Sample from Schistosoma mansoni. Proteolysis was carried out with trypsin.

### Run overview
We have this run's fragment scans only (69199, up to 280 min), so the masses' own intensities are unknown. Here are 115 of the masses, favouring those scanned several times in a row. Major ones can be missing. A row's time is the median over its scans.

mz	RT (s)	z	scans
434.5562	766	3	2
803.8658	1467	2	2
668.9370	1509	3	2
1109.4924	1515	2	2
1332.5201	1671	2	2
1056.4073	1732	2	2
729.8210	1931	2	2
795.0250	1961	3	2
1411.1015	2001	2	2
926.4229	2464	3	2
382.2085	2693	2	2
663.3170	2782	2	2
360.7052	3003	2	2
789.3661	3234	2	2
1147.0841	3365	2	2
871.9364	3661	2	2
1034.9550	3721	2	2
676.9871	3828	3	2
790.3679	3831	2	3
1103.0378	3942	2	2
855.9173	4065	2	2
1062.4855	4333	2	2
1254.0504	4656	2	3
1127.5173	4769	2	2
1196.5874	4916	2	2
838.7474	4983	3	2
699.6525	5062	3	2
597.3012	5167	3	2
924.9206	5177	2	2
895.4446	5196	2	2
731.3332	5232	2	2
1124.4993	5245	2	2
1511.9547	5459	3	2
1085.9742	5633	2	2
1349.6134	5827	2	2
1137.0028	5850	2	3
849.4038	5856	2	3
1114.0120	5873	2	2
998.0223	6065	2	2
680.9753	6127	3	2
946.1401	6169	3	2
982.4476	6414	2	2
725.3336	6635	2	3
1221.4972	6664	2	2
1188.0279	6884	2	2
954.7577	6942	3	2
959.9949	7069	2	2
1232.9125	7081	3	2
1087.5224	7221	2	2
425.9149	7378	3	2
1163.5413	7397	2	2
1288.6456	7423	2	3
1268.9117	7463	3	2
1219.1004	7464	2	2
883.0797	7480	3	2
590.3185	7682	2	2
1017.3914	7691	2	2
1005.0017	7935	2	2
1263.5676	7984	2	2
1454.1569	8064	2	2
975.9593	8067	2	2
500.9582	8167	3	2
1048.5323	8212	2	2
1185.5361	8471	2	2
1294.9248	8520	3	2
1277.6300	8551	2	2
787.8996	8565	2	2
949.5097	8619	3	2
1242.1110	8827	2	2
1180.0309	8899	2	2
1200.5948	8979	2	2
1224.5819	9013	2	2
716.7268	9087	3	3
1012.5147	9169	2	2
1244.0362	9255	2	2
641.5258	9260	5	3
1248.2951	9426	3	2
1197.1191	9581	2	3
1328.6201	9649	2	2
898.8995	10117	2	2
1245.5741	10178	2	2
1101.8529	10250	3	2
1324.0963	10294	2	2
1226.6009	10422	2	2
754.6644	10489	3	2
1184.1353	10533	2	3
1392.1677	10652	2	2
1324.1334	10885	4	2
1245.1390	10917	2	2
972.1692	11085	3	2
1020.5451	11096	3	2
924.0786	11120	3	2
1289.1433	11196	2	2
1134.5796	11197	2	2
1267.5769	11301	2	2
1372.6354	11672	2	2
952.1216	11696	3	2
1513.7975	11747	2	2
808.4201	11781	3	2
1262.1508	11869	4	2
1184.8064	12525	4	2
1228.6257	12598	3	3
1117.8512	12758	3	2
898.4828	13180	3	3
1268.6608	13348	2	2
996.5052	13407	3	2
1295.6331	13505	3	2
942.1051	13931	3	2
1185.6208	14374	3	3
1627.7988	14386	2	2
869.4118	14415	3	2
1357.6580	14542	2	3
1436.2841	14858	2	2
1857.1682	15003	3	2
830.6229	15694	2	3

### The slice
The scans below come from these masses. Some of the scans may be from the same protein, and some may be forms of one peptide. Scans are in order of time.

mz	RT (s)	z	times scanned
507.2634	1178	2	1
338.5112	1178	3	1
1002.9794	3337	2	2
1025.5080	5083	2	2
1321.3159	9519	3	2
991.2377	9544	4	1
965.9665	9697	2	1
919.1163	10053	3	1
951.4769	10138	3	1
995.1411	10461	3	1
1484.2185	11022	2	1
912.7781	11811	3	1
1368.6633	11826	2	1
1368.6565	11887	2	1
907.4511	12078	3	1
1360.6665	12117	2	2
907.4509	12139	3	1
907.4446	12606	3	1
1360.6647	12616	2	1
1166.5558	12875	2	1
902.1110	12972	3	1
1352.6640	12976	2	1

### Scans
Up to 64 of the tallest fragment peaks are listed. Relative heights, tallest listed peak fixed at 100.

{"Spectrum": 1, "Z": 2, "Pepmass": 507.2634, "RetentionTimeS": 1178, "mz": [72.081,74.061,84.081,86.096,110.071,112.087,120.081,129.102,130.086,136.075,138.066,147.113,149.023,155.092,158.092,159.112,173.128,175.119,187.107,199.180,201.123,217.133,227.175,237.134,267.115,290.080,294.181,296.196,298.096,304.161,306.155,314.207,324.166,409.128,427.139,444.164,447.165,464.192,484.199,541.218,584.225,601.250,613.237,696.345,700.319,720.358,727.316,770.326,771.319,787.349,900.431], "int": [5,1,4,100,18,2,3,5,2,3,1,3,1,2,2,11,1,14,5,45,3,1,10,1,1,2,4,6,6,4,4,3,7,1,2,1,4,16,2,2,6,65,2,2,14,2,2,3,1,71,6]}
Peptide matches: {"LISVHC(cam)ER": "firm, 99%"}
Interpreted peaks: {"immonium V": 72.081, "immonium L/I": 86.096, "immonium H": 110.071, "immonium R-NH3": 112.087, "y1-NH3": 158.092, "internal-SV-CO": 159.112, "internal-IS-CO": 173.128, "y1": 175.119, "internal-SV": 187.107, "a2": 199.180, "internal-IS": 201.123, "b2": 227.175, "internal-VH": 237.134, "internal-C(cam)E": 290.080, "b3-H2O": 296.196, "internal-HC(cam)": 298.096, "y2": 304.161, "internal-SVH-H2O": 306.155, "b3": 314.207, "internal-SVH": 324.166, "internal-HC(cam)E-H2O": 409.128, "internal-HC(cam)E": 427.139, "y3-NH3": 447.165, "y3": 464.192, "internal-SVHC(cam)": 484.199, "y4-NH3": 584.225, "y4": 601.250, "y5": 700.319, "y6-NH3": 770.326, "y6": 787.349, "y7": 900.431}

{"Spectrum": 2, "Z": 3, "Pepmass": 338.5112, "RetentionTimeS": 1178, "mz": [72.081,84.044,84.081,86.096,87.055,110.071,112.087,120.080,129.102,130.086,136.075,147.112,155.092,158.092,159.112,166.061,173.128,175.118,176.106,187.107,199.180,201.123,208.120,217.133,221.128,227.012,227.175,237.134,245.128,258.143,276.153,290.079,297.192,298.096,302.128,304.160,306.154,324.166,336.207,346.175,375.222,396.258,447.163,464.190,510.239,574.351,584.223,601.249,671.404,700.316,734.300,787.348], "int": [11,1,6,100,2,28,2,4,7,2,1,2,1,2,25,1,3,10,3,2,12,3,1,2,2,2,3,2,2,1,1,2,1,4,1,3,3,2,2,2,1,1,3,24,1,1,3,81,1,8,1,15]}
The same neutral mass as scan 1, at another charge and at about the same time. Shared peaks include scan 1's b2, y1, y2, y3, y4, y5 and y6.
Peptide matches: {"LISVHC(cam)ER": "firm, 99%"}
Interpreted peaks: {"immonium V": 72.081, "immonium E-H2O": 84.044, "immonium L/I": 86.096, "immonium H": 110.071, "immonium R-NH3": 112.087, "y1-NH3": 158.092, "internal-SV-CO": 159.112, "internal-IS-CO": 173.128, "y1": 175.118, "internal-SV": 187.107, "a2": 199.180, "internal-IS": 201.123, "b2": 227.175, "internal-VH": 237.134, "internal-C(cam)E": 290.079, "internal-HC(cam)": 298.096, "y2": 304.160, "internal-SVH-H2O": 306.154, "internal-SVH": 324.166, "y3-NH3": 447.163, "y3": 464.190, "y4-NH3": 584.223, "y4": 601.249, "y5": 700.316, "y6": 787.348}

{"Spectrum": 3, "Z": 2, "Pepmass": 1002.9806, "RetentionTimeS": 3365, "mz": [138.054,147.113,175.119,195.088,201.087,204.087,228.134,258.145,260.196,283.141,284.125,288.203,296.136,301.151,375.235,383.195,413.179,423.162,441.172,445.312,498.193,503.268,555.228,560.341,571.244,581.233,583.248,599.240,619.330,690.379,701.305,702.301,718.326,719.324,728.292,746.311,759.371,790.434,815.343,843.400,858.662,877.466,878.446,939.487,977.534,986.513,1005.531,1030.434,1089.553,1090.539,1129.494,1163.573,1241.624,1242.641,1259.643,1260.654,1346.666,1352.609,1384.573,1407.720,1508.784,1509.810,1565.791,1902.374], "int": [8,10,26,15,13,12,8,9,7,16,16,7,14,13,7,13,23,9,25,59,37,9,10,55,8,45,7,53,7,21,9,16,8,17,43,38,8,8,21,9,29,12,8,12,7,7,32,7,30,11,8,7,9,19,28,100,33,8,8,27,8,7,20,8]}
Peptide matches: {"DSTHGTFPGEVSTEN(deam)GKLK": "firm, 98%"}
Interpreted peaks: {"y1": 147.113, "y2": 260.196, "internal-PGE": 284.125, "internal-THG": 296.136, "internal-N(deam)GK": 301.151, "internal-PGEV": 383.195, "a4": 413.179, "b4-H2O": 423.162, "b4": 441.172, "y4": 445.312, "b5": 498.193, "y5": 560.341, "a6": 571.244, "b6-H2O": 581.233, "b6": 599.240, "b7-H2O": 728.292, "b7": 746.311, "y7": 790.434, "y8": 877.466, "y12-H2O": 1241.624, "y12": 1259.643}

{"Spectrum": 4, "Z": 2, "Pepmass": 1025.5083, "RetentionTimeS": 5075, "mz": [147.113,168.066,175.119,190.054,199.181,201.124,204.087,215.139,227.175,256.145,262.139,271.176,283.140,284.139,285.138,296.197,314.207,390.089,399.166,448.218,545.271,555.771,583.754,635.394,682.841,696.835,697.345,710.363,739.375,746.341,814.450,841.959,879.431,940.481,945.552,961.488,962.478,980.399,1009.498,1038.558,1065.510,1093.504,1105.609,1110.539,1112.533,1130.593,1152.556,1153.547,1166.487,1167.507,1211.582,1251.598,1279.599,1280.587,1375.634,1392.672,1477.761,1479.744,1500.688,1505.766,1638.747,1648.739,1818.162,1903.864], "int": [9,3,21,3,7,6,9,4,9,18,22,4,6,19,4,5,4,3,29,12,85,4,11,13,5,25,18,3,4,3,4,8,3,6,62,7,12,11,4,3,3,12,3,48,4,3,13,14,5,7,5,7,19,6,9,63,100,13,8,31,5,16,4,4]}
Against scan 1, the neutral mass is about 1036.49 Da heavier. Shared peaks include scan 1's b2 and b3. Moved by the same mass: that scan's y3 to 1500.688 (y12 here).
Peptide matches: {"LISVHC(cam)ERDPANIPWDK": "firm, 99%"}
Interpreted peaks: {"y1": 147.113, "a2": 199.181, "internal-IS": 201.124, "b2": 227.175, "internal-PW-CO": 256.145, "y2": 262.139, "internal-PAN": 283.140, "internal-PW": 284.139, "b3-H2O": 296.197, "b3": 314.207, "internal-PWD": 399.166, "y3": 448.218, "y4": 545.271, "b9^2": 555.771, "b12^2": 696.835, "b6": 710.363, "y8": 940.481, "b9-NH3": 1093.504, "b9": 1110.539, "b12-NH3": 1375.634, "b12": 1392.672, "a13": 1477.761, "y12": 1500.688, "b13": 1505.766}

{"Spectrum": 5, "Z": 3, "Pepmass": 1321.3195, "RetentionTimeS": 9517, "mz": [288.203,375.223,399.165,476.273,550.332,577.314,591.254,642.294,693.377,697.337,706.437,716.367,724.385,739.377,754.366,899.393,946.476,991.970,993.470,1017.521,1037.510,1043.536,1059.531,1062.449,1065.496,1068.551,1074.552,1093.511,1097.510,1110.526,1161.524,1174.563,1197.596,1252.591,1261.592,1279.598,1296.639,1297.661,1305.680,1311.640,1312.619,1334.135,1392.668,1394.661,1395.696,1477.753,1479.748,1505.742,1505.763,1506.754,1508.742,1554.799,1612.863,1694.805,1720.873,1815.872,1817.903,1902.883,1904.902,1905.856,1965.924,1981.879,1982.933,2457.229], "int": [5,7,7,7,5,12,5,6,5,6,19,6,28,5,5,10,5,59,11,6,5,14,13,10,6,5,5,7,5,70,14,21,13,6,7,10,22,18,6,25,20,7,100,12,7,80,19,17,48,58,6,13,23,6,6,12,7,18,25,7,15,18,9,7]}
Against scan 4, this peptide measures about 1911.93 Da heavier. Shared peaks include scan 4's b9, b12 and b13. Moved by the same mass: scan 4's y4 to 2457.229 (y22 here).
Peptide matches: {"LISVHC(cam)ERDPANIPWDKDGAEYVVESTGVFTTIDK": "good, 90%"}
Interpreted peaks: {"y3": 375.223, "internal-PWD": 399.165, "y4": 476.273, "b5": 550.332, "y5": 577.314, "y6": 724.385, "b18-NH3^2": 1065.496, "y10": 1068.551, "b9-NH3": 1093.511, "b9": 1110.526, "y11": 1197.596, "b11-NH3": 1261.592, "y24-NH3^2": 1334.135, "b12": 1392.668, "a13": 1477.753, "b13": 1505.763, "b13 13C": 1506.754, "y17": 1815.872, "y22": 2457.229}

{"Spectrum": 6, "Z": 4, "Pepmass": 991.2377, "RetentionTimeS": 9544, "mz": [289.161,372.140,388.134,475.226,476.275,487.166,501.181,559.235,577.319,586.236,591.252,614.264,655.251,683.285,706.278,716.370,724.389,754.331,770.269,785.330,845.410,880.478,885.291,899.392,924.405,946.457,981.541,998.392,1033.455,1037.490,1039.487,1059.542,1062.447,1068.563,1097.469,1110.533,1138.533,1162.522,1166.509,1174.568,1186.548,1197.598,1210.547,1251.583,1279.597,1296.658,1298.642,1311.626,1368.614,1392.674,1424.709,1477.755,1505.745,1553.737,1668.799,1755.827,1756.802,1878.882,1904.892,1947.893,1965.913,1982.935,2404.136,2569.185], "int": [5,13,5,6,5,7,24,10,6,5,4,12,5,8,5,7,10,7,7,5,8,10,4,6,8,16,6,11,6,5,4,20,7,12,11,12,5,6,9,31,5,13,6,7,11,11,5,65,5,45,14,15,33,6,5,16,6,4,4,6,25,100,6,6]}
The same neutral mass as scan 5, at another charge and at about the same time. Shared peaks include that scan's b9, b12, b13, y4, y5, y6, y10 and y11.
Peptide matches: {"LISVHC(cam)ERDPANIPWDKDGAEYVVESTGVFTTIDK": "good, 90%"}
Interpreted peaks: {"y5^2": 289.161, "y4": 476.275, "y5": 577.319, "y6": 724.389, "y8": 880.478, "y9": 981.541, "y10": 1068.563, "b9": 1110.533, "y11": 1197.598, "y12": 1296.658, "b12": 1392.674, "a13": 1477.755, "b13": 1505.745, "y28-NH3^2": 1553.737, "b21": 2404.136}

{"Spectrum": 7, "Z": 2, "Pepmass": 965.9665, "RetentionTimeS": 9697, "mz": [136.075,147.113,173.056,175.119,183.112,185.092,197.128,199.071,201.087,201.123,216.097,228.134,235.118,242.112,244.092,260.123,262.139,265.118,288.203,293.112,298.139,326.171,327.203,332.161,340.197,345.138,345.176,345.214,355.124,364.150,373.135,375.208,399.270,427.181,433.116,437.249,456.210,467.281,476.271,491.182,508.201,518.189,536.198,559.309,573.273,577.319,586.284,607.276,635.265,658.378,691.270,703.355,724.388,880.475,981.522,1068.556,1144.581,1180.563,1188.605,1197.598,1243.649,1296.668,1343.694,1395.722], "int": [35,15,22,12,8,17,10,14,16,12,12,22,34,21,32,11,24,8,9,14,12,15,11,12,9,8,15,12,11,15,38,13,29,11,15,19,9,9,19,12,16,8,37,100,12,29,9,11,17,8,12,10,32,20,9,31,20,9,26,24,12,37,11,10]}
Compared with scan 6, the neutral mass is about 2031.00 Da lighter. Recurring here: that scan's y4, y5, y6, y8, y9, y10, y11 and y12. Shifted by that mass: that scan's b21 to 373.135 (b4 here).
Peptide matches: {"DGAEYVVESTGVFTTIDK": "firm, 99%"}
Interpreted peaks: {"immonium Y": 136.075, "y1": 147.113, "b2": 173.056, "internal-AE": 201.087, "a3": 216.097, "b3": 244.092, "y2": 262.139, "internal-EY-CO": 265.118, "internal-EY": 293.112, "a4": 345.138, "internal-STGV": 345.176, "b4-H2O": 355.124, "internal-AEY": 364.150, "b4": 373.135, "y4": 476.271, "a5": 508.201, "b5-H2O": 518.189, "b5": 536.198, "y5-H2O": 559.309, "y5": 577.319, "b6": 635.265, "y6": 724.388, "y8": 880.475, "y9": 981.522, "y10": 1068.556, "y11-NH3": 1180.563, "y11": 1197.598, "y12": 1296.668, "y13": 1395.722}

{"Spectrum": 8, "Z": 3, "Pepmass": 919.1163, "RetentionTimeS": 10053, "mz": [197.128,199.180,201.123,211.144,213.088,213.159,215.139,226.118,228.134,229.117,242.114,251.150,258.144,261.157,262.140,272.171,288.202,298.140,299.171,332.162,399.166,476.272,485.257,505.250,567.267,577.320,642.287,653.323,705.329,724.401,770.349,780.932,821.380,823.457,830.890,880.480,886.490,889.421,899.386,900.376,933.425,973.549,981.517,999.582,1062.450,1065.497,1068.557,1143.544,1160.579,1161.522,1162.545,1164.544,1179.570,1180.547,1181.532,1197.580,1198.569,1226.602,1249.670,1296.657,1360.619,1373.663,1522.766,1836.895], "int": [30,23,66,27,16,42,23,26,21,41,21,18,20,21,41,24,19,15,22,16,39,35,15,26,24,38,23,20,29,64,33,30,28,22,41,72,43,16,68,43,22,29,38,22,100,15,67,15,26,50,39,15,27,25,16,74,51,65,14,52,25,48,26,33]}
Relative to scan 7, the neutral mass is about 824.41 Da heavier. Recurring here: scan 7's y2, y4, y5, y8 and y10. Moved by the same mass: scan 7's b5 to 1360.619 (b12 here).
Peptide matches: {"ANIPWDKDGAEYVVESTGVFTTIDK": "firm, 99%"}
Interpreted peaks: {"internal-TGV": 258.144, "y2": 262.140, "b3": 299.171, "internal-PWD": 399.166, "y4": 476.272, "y5": 577.320, "internal-PWDKD": 642.287, "y7": 823.457, "y8": 880.480, "y10": 1068.557, "b12": 1360.619}

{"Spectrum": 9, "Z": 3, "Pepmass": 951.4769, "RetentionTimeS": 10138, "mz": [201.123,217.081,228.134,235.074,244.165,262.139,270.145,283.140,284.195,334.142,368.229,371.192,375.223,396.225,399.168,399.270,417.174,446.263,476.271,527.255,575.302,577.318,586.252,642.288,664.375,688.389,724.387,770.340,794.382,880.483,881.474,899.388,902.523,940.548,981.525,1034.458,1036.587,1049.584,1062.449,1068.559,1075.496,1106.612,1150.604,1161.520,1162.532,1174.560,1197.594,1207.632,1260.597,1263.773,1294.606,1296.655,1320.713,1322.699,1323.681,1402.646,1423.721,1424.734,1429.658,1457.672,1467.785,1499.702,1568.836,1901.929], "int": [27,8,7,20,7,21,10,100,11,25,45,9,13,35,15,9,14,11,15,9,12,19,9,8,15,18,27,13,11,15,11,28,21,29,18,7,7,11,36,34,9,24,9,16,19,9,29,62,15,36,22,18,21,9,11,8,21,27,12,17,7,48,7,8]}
Compared with scan 8, the neutral mass is about 97.08 Da heavier. The peaks in common include scan 8's y2, y4, y5, y8 and y10. Shifted by that mass: that scan's b12 to 1457.672 (b13 here).
Peptide matches: {"PANIPWDKDGAEYVVESTGVFTTIDK": "firm, 99%"}
Interpreted peaks: {"y2": 262.139, "b3": 283.140, "a4": 368.229, "y3": 375.223, "b4": 396.225, "internal-PWD": 399.168, "y4": 476.271, "y5": 577.318, "internal-PWDKD": 642.288, "y6": 724.387, "b7": 794.382, "y8": 880.483, "y9": 981.525, "y10": 1068.559, "y11": 1197.594, "b12": 1294.606, "y12": 1296.655, "b13": 1457.672}

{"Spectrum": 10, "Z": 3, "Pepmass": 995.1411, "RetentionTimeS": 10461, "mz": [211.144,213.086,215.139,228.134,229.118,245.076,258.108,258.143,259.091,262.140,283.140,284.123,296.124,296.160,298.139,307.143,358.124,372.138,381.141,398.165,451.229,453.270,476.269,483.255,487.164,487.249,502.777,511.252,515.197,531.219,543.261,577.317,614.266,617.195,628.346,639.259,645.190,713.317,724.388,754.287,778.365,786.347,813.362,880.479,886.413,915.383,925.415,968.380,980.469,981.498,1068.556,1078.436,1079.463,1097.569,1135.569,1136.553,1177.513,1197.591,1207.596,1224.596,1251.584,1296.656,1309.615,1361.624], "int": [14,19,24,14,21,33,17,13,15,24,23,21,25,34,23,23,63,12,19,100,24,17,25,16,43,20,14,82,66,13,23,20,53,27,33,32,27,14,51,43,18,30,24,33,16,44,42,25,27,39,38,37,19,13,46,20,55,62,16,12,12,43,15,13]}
Compared with scan 9, the neutral mass is about 130.99 Da heavier. Shared peaks include scan 9's y2, y4, y5, y6, y8, y10, y11 and y12.
Peptide matches: {"DPANIP(ox)WDKDGAEYVVESTGVFTTIDK": "tentative, 55%", "DPANIPW(ox)DKDGAEYVVESTGVFTTIDK": "speculative, 15%", "none of these": "speculative, 30%"}
The site of the modification is ambiguous.
Interpreted peaks, assuming the first: {"b2": 213.086, "internal-GAE": 258.108, "internal-TGV": 258.143, "y2": 262.140, "internal-PAN": 283.140, "b3": 284.123, "b4-NH3": 381.141, "b4": 398.165, "y4": 476.269, "a5": 483.255, "b5": 511.252, "y5": 577.317, "b13^2": 713.317, "y6": 724.388, "b14-NH3^2": 786.347, "y8": 880.479, "b8": 925.415, "y10": 1068.556, "y11": 1197.591, "y12": 1296.656, "b25^2": 1361.624}

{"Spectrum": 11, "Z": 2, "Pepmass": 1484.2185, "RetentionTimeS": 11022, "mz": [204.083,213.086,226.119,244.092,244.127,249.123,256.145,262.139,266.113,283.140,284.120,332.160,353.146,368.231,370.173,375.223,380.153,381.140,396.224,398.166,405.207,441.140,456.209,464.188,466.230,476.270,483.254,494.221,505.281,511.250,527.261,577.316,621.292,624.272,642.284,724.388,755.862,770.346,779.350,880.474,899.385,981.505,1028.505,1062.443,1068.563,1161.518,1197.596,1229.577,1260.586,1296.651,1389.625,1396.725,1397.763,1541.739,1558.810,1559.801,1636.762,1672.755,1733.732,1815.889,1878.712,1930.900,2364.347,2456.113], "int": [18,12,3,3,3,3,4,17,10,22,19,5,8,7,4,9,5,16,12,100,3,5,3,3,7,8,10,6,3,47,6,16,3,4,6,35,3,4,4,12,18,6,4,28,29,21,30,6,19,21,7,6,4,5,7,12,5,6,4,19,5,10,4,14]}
Compared with scan 9, the neutral mass is about 115.01 Da heavier. Recurring here: that scan's y2, y3, y4, y5, y6, y8, y10 and y11. Moved by the same mass: scan 9's b4 to 511.250 (b5 here).
Peptide matches: {"DPANIPWDKDGAEYVVESTGVFTTIDK": "firm, 99%"}
Interpreted peaks: {"b2": 213.086, "internal-DGA": 244.092, "y2-H2O": 244.127, "internal-FT": 249.123, "y2": 262.139, "b3-H2O": 266.113, "internal-PAN": 283.140, "b3": 284.120, "a4": 370.173, "y3": 375.223, "b4-H2O": 380.153, "b4-NH3": 381.140, "internal-PANI": 396.224, "b4": 398.166, "y4": 476.270, "a5": 483.254, "b5-NH3": 494.221, "b5": 511.250, "internal-PWDK": 527.261, "y5": 577.316, "internal-PWDKD": 642.284, "y6": 724.388, "y8": 880.474, "y10": 1068.563, "y11": 1197.596, "y17": 1815.889}

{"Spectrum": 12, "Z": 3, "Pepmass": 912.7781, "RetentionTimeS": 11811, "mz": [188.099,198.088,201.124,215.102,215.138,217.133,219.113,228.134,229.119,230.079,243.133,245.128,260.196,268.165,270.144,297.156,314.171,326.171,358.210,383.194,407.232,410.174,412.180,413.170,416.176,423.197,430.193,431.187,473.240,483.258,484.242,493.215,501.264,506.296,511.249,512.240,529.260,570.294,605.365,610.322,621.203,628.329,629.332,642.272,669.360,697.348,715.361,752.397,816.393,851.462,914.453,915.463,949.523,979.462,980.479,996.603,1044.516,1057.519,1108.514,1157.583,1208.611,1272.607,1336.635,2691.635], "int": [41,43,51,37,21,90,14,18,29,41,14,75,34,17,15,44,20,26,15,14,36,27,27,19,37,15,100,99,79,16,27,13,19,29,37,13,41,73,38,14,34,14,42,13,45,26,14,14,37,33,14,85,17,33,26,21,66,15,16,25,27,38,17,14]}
Peptide matches: {"NTVDVVSVNDPFIDLEYM(ox)VYM(ox)IK": "firm, 99%"}
Interpreted peaks: {"b2-H2O": 198.088, "y2": 260.196, "b3-H2O": 297.156, "internal-VDV": 314.171, "internal-PFI": 358.210, "y3": 407.232, "internal-YM(ox)V": 410.174, "b4-H2O": 412.180, "b4-NH3": 413.170, "internal-SVND": 416.176, "b4": 430.193, "internal-DPFI": 473.240, "a5": 501.264, "y4-CH4SO": 506.296, "b5-H2O": 511.249, "b5-NH3": 512.240, "b5": 529.260, "y4": 570.294, "y5-CH4SO": 605.365, "b6-H2O": 610.322, "b6": 628.329, "y5": 669.360, "b7-H2O": 697.348, "b7": 715.361, "y6-CH4SO": 752.397, "y6": 816.393, "y7-CH4SO": 915.463, "y7": 979.462, "y9-CH4SO": 1157.583, "y10-CH4SO": 1272.607}

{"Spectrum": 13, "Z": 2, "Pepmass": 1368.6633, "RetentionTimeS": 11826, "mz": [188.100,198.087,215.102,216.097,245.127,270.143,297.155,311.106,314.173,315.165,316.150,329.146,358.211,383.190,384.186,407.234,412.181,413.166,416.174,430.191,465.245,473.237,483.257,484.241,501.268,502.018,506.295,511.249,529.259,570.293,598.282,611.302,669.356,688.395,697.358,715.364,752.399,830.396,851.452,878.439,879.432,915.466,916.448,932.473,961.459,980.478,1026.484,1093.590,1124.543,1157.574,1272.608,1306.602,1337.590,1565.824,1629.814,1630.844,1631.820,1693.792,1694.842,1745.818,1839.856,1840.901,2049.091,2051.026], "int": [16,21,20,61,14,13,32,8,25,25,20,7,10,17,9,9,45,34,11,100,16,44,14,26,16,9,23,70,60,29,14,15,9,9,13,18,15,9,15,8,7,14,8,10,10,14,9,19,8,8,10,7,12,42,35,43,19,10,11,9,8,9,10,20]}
The same neutral mass as scan 12, in a different charge state and at about the same time. Recurring here: that scan's b4, b5, b7, y3, y4 and y5.
Peptide matches: {"NTVDVVSVNDPFIDLEYM(ox)VYM(ox)IK": "good, 90%"}
Interpreted peaks: {"a2": 188.100, "b2-H2O": 198.087, "internal-VD": 215.102, "b2": 216.097, "internal-PF": 245.127, "b3-H2O": 297.155, "internal-YM(ox)": 311.106, "b3": 315.165, "internal-TVD": 316.150, "internal-VND": 329.146, "internal-PFI": 358.211, "y3": 407.234, "b4-H2O": 412.181, "b4-NH3": 413.166, "internal-SVND": 416.174, "b4": 430.191, "internal-DPFI": 473.237, "a5": 501.268, "y4-CH4SO": 506.295, "b5-H2O": 511.249, "b5": 529.259, "y4": 570.293, "b6-NH3": 611.302, "y5": 669.356, "b7": 715.364, "y6-CH4SO": 752.399, "y7-CH4SO": 915.466, "y10-CH4SO": 1272.608, "y13-CH4SO": 1629.814, "y13": 1693.792}

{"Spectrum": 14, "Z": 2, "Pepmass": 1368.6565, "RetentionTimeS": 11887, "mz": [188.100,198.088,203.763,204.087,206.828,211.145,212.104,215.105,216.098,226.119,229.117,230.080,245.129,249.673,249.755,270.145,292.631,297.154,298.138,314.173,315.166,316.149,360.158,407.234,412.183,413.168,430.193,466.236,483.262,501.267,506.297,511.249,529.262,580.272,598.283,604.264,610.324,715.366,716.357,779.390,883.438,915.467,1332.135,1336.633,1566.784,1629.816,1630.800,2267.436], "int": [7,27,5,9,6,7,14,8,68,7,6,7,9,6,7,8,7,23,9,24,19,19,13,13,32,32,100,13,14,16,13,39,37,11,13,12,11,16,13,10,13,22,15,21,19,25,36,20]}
Same precursor as scan 13. The peaks in common include that scan's b2, b3, b4, b5, b7 and y3.
Peptide matches: {"NTVDVVSVNDPFIDLEYM(ox)VYM(ox)IK": "good, 90%"}
Interpreted peaks: {"a2": 188.100, "b2-H2O": 198.088, "internal-VD": 215.105, "b2": 216.098, "internal-ID": 229.117, "internal-PF": 245.129, "b3-H2O": 297.154, "b3-NH3": 298.138, "internal-VDV": 314.173, "b3": 315.166, "internal-TVD": 316.149, "internal-DPF": 360.158, "y3": 407.234, "b4-H2O": 412.183, "b4-NH3": 413.168, "b4": 430.193, "a5": 501.267, "y4-CH4SO": 506.297, "b5-H2O": 511.249, "b5": 529.262, "b6-H2O": 610.324, "b7": 715.366, "y11-H2O^2": 716.357, "y7-CH4SO": 915.467, "y10": 1336.633, "y13-CH4SO": 1629.816}

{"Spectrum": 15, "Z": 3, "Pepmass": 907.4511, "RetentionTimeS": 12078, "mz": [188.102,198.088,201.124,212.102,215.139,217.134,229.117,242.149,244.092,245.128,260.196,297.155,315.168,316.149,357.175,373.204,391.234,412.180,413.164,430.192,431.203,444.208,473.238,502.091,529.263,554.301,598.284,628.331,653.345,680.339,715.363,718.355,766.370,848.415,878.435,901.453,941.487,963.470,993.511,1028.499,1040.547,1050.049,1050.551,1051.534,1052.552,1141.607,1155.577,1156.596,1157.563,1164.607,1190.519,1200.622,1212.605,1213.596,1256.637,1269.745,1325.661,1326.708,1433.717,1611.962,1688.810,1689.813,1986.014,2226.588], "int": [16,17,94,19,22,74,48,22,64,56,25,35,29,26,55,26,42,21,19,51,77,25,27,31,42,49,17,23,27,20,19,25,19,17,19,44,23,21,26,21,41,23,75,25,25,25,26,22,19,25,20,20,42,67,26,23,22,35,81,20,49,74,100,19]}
Against scan 14, the neutral mass is about 15.97 Da lighter. Shared peaks include that scan's b3, b4, b5 and b7.
Peptide matches: {"NTVDVVSVNDPFIDLEYM(ox)VYMIK": "good, 90%"}
Interpreted peaks: {"a2": 188.102, "b2-H2O": 198.088, "y2": 260.196, "b3-H2O": 297.155, "b3": 315.168, "internal-TVD": 316.149, "y3": 391.234, "b4-H2O": 412.180, "b4-NH3": 413.164, "b4": 430.192, "internal-DPFI": 473.238, "b5": 529.263, "y4": 554.301, "b6": 628.331, "b7": 715.363, "y7": 963.470, "y11": 1433.717}

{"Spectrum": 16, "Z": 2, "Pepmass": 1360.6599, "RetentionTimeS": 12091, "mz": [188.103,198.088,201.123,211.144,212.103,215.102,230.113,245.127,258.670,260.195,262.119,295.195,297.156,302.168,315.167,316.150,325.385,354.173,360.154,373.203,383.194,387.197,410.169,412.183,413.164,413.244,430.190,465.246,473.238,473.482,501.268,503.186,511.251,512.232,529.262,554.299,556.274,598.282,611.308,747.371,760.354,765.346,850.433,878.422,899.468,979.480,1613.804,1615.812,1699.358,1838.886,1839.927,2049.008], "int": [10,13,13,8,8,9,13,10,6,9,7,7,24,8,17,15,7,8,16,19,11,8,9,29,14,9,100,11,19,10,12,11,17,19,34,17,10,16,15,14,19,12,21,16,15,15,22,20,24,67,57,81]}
The same neutral mass as scan 15, at another charge and at about the same time. Recurring here: scan 15's b3, b4, b5, y2 and y4.
Peptide matches: {"NTVDVVSVNDPFIDLEYM(ox)VYMIK": "tentative, 60%", "none of these": "tentative, 40%"}
Interpreted peaks: {"a2": 188.103, "b2-H2O": 198.088, "y2": 260.195, "b3-H2O": 297.156, "b3": 315.167, "internal-TVD": 316.150, "internal-DPF": 360.154, "b4-H2O": 412.183, "b4-NH3": 413.164, "b4": 430.190, "internal-DPFI": 473.238, "a5": 501.268, "b5-H2O": 511.251, "b5-NH3": 512.232, "b5": 529.262, "y4": 554.299, "b6-NH3": 611.308, "y7-CH4SO": 899.468}

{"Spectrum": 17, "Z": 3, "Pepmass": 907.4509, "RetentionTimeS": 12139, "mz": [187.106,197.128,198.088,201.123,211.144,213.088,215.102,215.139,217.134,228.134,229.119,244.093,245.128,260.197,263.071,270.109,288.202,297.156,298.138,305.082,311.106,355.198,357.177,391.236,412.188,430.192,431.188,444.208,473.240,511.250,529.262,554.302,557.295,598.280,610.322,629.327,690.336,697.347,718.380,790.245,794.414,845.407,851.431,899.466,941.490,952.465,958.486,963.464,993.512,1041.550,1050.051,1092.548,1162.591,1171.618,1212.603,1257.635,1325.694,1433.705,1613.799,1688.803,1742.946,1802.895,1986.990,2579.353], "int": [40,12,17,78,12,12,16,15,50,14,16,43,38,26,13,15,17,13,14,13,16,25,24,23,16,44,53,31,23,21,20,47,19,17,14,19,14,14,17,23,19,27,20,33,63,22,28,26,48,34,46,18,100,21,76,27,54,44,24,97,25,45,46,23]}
Same precursor as scan 15. Shared peaks include scan 15's b4, b5, y2, y3, y4, y7 and y11.
Peptide matches: {"NTVDVVSVNDPFIDLEYM(ox)VYMIK": "good, 90%"}
Interpreted peaks: {"b2-H2O": 198.088, "y2": 260.197, "b3-H2O": 297.156, "b3-NH3": 298.138, "y3": 391.236, "b4-H2O": 412.188, "b4": 430.192, "b5-H2O": 511.250, "b5": 529.262, "y4": 554.302, "b6-H2O": 610.322, "b7-H2O": 697.347, "y7-CH4SO": 899.466, "y7": 963.464, "y11": 1433.705}

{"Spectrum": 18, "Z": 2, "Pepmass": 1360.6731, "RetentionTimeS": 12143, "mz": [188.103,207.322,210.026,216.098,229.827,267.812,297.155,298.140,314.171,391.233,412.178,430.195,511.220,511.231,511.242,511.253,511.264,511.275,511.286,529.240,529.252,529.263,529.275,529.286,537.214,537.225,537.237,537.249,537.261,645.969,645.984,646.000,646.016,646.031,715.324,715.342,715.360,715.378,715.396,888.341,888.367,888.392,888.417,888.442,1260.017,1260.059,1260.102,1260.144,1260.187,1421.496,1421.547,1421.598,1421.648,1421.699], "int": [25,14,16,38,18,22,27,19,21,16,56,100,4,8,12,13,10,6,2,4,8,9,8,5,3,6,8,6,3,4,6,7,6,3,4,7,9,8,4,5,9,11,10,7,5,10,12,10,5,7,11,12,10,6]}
Same neutral mass as scan 15, at another charge. The peaks in common include that scan's b4, b5, b7 and y3.
Peptide matches: {"NTVDVVSVNDPFIDLEYM(ox)VYMIK": "tentative, 55%", "none of these": "tentative, 45%"}
Interpreted peaks: {"a2": 188.103, "b2": 216.098, "b3-H2O": 297.155, "b3-NH3": 298.140, "internal-VDV": 314.171, "y3": 391.233, "b4-H2O": 412.178, "b4": 430.195, "b5-H2O": 511.253, "b5": 529.263, "b7": 715.360, "y14-NH3^2": 888.417}

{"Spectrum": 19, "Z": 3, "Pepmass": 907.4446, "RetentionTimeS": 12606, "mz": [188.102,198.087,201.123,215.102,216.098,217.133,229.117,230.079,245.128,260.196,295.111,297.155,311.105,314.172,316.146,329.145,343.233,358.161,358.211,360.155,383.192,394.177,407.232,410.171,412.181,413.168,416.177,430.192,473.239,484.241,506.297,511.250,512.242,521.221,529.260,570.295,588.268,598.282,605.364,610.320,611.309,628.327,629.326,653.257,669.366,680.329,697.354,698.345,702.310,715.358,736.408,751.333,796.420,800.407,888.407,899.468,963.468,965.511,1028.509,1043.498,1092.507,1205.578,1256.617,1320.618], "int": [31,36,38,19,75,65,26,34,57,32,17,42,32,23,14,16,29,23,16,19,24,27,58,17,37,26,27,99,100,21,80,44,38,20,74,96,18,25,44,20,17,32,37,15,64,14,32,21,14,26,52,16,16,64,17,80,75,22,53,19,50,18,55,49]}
Same precursor as scan 17, but 8 min later. A modification may sit on another residue here, which would move the fragments between the two sites. Shared peaks include scan 17's b4, b5, y2 and y7.
Peptide matches: {"NTVDVVSVNDPFIDLEYMVYM(ox)IK": "firm, 99%"}
Interpreted peaks: {"a2": 188.102, "b2-H2O": 198.087, "internal-TV": 201.123, "internal-VD": 215.102, "b2": 216.098, "internal-PF-CO": 217.133, "internal-ID": 229.117, "internal-PF": 245.128, "y2": 260.196, "internal-YM": 295.111, "b3-H2O": 297.155, "internal-YM(ox)": 311.105, "internal-VDV": 314.172, "internal-VND": 329.145, "y3-CH4SO": 343.233, "internal-DLE": 358.161, "internal-PFI": 358.211, "internal-DPF": 360.155, "internal-YMV": 394.177, "y3": 407.232, "internal-VYM(ox)": 410.171, "b4-H2O": 412.181, "b4-NH3": 413.168, "internal-SVND": 416.177, "b4": 430.192, "internal-DPFI": 473.239, "y4-CH4SO": 506.297, "b5-H2O": 511.250, "internal-DLEY": 521.221, "b5": 529.260, "y4": 570.295, "y5-CH4SO": 605.364, "b6-H2O": 610.320, "b6-NH3": 611.309, "b6": 628.327, "y5": 669.366, "b7-H2O": 697.354, "b7": 715.358, "y6-CH4SO": 736.408, "b8-H2O": 796.420, "y6": 800.407, "y14-NH3^2": 888.407, "y7-CH4SO": 899.468, "y7": 963.468, "y8-CH4SO": 1028.509, "b10": 1043.498, "y8": 1092.507, "y9": 1205.578, "y10-CH4SO": 1256.617, "y10": 1320.618}

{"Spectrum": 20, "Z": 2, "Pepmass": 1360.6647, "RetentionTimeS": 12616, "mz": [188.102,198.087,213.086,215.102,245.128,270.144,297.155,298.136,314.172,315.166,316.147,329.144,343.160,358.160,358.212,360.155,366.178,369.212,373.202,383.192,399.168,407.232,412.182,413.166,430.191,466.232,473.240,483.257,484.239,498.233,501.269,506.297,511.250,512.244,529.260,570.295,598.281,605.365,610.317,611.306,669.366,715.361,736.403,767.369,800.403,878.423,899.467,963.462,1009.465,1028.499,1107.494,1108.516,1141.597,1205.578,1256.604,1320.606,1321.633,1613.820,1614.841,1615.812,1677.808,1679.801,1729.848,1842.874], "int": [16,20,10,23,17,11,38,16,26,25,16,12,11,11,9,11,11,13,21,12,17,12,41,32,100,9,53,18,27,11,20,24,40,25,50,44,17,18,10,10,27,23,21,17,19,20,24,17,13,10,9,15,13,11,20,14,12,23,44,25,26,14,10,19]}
Same neutral mass as scan 19, at another charge and at about the same time. Shared peaks include that scan's b7, y3, y4, y5, y6, y7, y9 and y10.
Peptide matches: {"NTVDVVSVNDPFIDLEYMVYM(ox)IK": "firm, 99%"}
Interpreted peaks: {"a2": 188.102, "b2-H2O": 198.087, "internal-DP": 213.086, "internal-VD": 215.102, "internal-PF": 245.128, "b3-H2O": 297.155, "b3-NH3": 298.136, "internal-VDV": 314.172, "b3": 315.166, "internal-TVD": 316.147, "internal-VND": 329.144, "internal-DLE": 358.160, "internal-PFI": 358.212, "internal-DPF": 360.155, "y3": 407.232, "b4-H2O": 412.182, "b4-NH3": 413.166, "b4": 430.191, "internal-DPFI": 473.240, "a5": 501.269, "y4-CH4SO": 506.297, "b5-H2O": 511.250, "b5": 529.260, "y4": 570.295, "y5-CH4SO": 605.365, "b6-H2O": 610.317, "b6-NH3": 611.306, "y5": 669.366, "b7": 715.361, "y6-CH4SO": 736.403, "y6": 800.403, "y7-CH4SO": 899.467, "y7": 963.462, "y9-CH4SO": 1141.597, "y9": 1205.578, "y10": 1320.606, "y13-CH4SO": 1613.820, "y13": 1677.808}

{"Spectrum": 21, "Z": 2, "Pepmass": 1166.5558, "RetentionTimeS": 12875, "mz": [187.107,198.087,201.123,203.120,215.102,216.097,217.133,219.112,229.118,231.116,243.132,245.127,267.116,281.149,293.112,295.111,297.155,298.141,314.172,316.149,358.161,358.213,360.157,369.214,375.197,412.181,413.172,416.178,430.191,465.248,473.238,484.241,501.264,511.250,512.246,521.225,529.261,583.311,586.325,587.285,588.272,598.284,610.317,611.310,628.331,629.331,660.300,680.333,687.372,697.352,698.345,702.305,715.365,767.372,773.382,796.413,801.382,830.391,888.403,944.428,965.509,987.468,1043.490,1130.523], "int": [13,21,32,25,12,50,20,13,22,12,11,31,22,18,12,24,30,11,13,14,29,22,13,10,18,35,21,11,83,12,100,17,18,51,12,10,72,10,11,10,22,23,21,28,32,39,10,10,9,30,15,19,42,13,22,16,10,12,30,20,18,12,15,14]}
Against scan 19, this peptide measures about 388.21 Da lighter. The peaks in common include scan 19's b2, b4, b5, b6, b7 and b10. Shifted by that mass: that scan's y5 to 281.149 (y2 here).
Peptide matches: {"NTVDVVSVNDPFIDLEYMVY": "good, 90%"}
Interpreted peaks: {"internal-VS": 187.107, "b2-H2O": 198.087, "internal-TV": 201.123, "internal-MV-CO": 203.120, "internal-VD": 215.102, "b2": 216.097, "internal-PF-CO": 217.133, "internal-ID": 229.118, "internal-MV": 231.116, "internal-LE": 243.132, "internal-PF": 245.127, "internal-YM-CO": 267.116, "y2": 281.149, "internal-EY": 293.112, "internal-YM": 295.111, "b3-H2O": 297.155, "b3-NH3": 298.141, "internal-VDV": 314.172, "internal-TVD": 316.149, "internal-DLE": 358.161, "internal-PFI": 358.213, "internal-DPF": 360.157, "b4-H2O": 412.181, "b4-NH3": 413.172, "internal-SVND": 416.178, "b4": 430.191, "internal-DPFI": 473.238, "a5": 501.264, "b5-H2O": 511.250, "internal-DLEY": 521.225, "b5": 529.261, "internal-PFIDL": 586.325, "b6-H2O": 610.317, "b6-NH3": 611.310, "b6": 628.331, "b7-H2O": 697.352, "b7-NH3": 698.345, "b7": 715.365, "b8-H2O": 796.413, "b10": 1043.490}

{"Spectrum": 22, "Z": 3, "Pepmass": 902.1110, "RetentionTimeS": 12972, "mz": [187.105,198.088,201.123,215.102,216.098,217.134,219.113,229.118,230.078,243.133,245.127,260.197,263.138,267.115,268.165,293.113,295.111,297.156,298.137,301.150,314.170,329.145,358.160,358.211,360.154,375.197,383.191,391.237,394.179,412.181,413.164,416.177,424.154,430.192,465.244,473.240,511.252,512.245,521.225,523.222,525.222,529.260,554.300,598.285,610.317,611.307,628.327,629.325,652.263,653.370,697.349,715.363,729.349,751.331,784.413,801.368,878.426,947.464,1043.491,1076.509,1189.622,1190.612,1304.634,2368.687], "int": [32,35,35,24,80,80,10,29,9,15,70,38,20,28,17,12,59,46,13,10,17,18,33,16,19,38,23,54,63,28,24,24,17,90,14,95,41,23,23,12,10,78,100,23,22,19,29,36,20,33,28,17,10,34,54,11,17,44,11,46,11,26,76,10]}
Relative to scan 19, this peptide measures about 16.00 Da lighter. Recurring here: that scan's b2, b4, b5, b6, b7, b10 and y2. Shifted by that mass: scan 19's y3 to 391.237, y4 to 554.300, y5 to 653.370, y6 to 784.413, y7 to 947.464.
Peptide matches: {"NTVDVVSVNDPFIDLEYMVYMIK": "firm, 99%"}
Interpreted peaks: {"b2-H2O": 198.088, "internal-TV": 201.123, "internal-VD": 215.102, "b2": 216.098, "internal-PF-CO": 217.134, "internal-ID": 229.118, "internal-ND": 230.078, "internal-LE": 243.133, "internal-PF": 245.127, "y2": 260.197, "internal-VY": 263.138, "internal-YM-CO": 267.115, "internal-EY": 293.113, "internal-YM": 295.111, "b3-H2O": 297.156, "b3-NH3": 298.137, "internal-SVN": 301.150, "internal-VDV": 314.170, "internal-VND": 329.145, "internal-DLE": 358.160, "internal-PFI": 358.211, "internal-DPF": 360.154, "y3": 391.237, "internal-YMV": 394.179, "b4-H2O": 412.181, "b4-NH3": 413.164, "internal-SVND": 416.177, "internal-EYM": 424.154, "b4": 430.192, "internal-DPFI": 473.240, "b5-H2O": 511.252, "internal-DLEY": 521.225, "internal-EYMV": 523.222, "internal-MVYM": 525.222, "b5": 529.260, "y4": 554.300, "b6-H2O": 610.317, "b6-NH3": 611.307, "b6": 628.327, "y5": 653.370, "b7-H2O": 697.349, "b7": 715.363, "y6": 784.413, "y7": 947.464, "b10": 1043.491, "y8": 1076.509, "y10": 1304.634}

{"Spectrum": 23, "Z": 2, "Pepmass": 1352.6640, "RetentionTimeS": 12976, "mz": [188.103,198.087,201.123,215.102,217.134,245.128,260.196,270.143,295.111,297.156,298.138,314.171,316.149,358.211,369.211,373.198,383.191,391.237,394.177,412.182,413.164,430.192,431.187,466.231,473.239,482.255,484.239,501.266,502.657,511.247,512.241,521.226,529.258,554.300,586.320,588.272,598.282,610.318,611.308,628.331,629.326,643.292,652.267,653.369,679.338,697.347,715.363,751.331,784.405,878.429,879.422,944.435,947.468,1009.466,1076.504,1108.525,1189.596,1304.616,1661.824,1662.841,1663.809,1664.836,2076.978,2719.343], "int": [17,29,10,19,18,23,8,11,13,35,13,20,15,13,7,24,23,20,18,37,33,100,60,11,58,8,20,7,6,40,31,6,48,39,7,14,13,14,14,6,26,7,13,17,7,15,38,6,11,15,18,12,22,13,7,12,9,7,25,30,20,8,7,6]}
Same neutral mass as scan 22, at another charge and at about the same time. The peaks in common include scan 22's y2, y3, y4, y5, y6, y7, y8 and y10.
Peptide matches: {"NTVDVVSVNDPFIDLEYMVYMIK": "firm, 99%"}
Interpreted peaks: {"a2": 188.103, "b2-H2O": 198.087, "internal-TV": 201.123, "internal-VD": 215.102, "internal-PF-CO": 217.134, "internal-PF": 245.128, "y2": 260.196, "internal-YM": 295.111, "b3-H2O": 297.156, "b3-NH3": 298.138, "internal-VDV": 314.171, "internal-TVD": 316.149, "internal-PFI": 358.211, "y3": 391.237, "internal-YMV": 394.177, "b4-H2O": 412.182, "b4-NH3": 413.164, "b4": 430.192, "internal-DPFI": 473.239, "a5": 501.266, "b5-H2O": 511.247, "b5-NH3": 512.241, "internal-DLEY": 521.226, "b5": 529.258, "y4": 554.300, "internal-PFIDL": 586.320, "b6-H2O": 610.318, "b6-NH3": 611.308, "b6": 628.331, "y5": 653.369, "b7-H2O": 697.347, "b7": 715.363, "y6": 784.405, "y7": 947.468, "y8": 1076.504, "y9": 1189.596, "y10": 1304.616, "y13": 1661.824, "y13 13C": 1662.841, "y17": 2076.978}

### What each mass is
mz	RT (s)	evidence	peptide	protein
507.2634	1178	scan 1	LISVHC(cam)ER	Glyceraldehyde-3-phosphate dehydrogenase (P20287)
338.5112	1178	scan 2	LISVHC(cam)ER	Glyceraldehyde-3-phosphate dehydrogenase (P20287)
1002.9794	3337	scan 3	DSTHGTFPGEVSTEN(deam)GKLK	Glyceraldehyde-3-phosphate dehydrogenase (P20287)
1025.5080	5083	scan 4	LISVHC(cam)ERDPANIPWDK	Glyceraldehyde-3-phosphate dehydrogenase (P20287)
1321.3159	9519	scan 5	LISVHC(cam)ERDPANIPWDKDGAEYVVESTGVFTTIDK	Glyceraldehyde-3-phosphate dehydrogenase (P20287)
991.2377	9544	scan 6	LISVHC(cam)ERDPANIPWDKDGAEYVVESTGVFTTIDK	Glyceraldehyde-3-phosphate dehydrogenase (P20287)
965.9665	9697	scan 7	DGAEYVVESTGVFTTIDK	Glyceraldehyde-3-phosphate dehydrogenase (P20287)
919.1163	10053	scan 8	ANIPWDKDGAEYVVESTGVFTTIDK	Glyceraldehyde-3-phosphate dehydrogenase (P20287)
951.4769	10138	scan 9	PANIPWDKDGAEYVVESTGVFTTIDK	Glyceraldehyde-3-phosphate dehydrogenase (P20287)
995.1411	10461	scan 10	DPANIP(ox)WDKDGAEYVVESTGVFTTIDK (uncertain)	Glyceraldehyde-3-phosphate dehydrogenase (P20287), if the peptide is right
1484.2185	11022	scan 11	DPANIPWDKDGAEYVVESTGVFTTIDK	Glyceraldehyde-3-phosphate dehydrogenase (P20287)
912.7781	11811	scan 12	NTVDVVSVNDPFIDLEYM(ox)VYM(ox)IK	Glyceraldehyde-3-phosphate dehydrogenase (P20287)
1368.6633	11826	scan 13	NTVDVVSVNDPFIDLEYM(ox)VYM(ox)IK	Glyceraldehyde-3-phosphate dehydrogenase (P20287)
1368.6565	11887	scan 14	NTVDVVSVNDPFIDLEYM(ox)VYM(ox)IK	Glyceraldehyde-3-phosphate dehydrogenase (P20287)
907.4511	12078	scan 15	NTVDVVSVNDPFIDLEYM(ox)VYMIK	Glyceraldehyde-3-phosphate dehydrogenase (P20287)
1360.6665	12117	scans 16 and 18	NTVDVVSVNDPFIDLEYM(ox)VYMIK (uncertain)	Glyceraldehyde-3-phosphate dehydrogenase (P20287), if the peptide is right
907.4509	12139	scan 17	NTVDVVSVNDPFIDLEYM(ox)VYMIK	Glyceraldehyde-3-phosphate dehydrogenase (P20287)
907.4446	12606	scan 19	NTVDVVSVNDPFIDLEYMVYM(ox)IK	Glyceraldehyde-3-phosphate dehydrogenase (P20287)
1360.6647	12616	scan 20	NTVDVVSVNDPFIDLEYMVYM(ox)IK	Glyceraldehyde-3-phosphate dehydrogenase (P20287)
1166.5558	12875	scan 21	NTVDVVSVNDPFIDLEYMVY	Glyceraldehyde-3-phosphate dehydrogenase (P20287)
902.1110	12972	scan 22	NTVDVVSVNDPFIDLEYMVYMIK	Glyceraldehyde-3-phosphate dehydrogenase (P20287)
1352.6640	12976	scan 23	NTVDVVSVNDPFIDLEYMVYMIK	Glyceraldehyde-3-phosphate dehydrogenase (P20287)

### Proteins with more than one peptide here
- Scans 1, 2, 3, 4, 5, 6, 7, 8, 9, 11, 12, 13, 14, 15, 17, 19, 20, 21, 22 and 23: 10 peptides of Glyceraldehyde-3-phosphate dehydrogenase (P20287). These scans cover residues 26-48, 50-68 and 73-107 of its 338 residues. Scans 10, 16 and 18 may belong here too.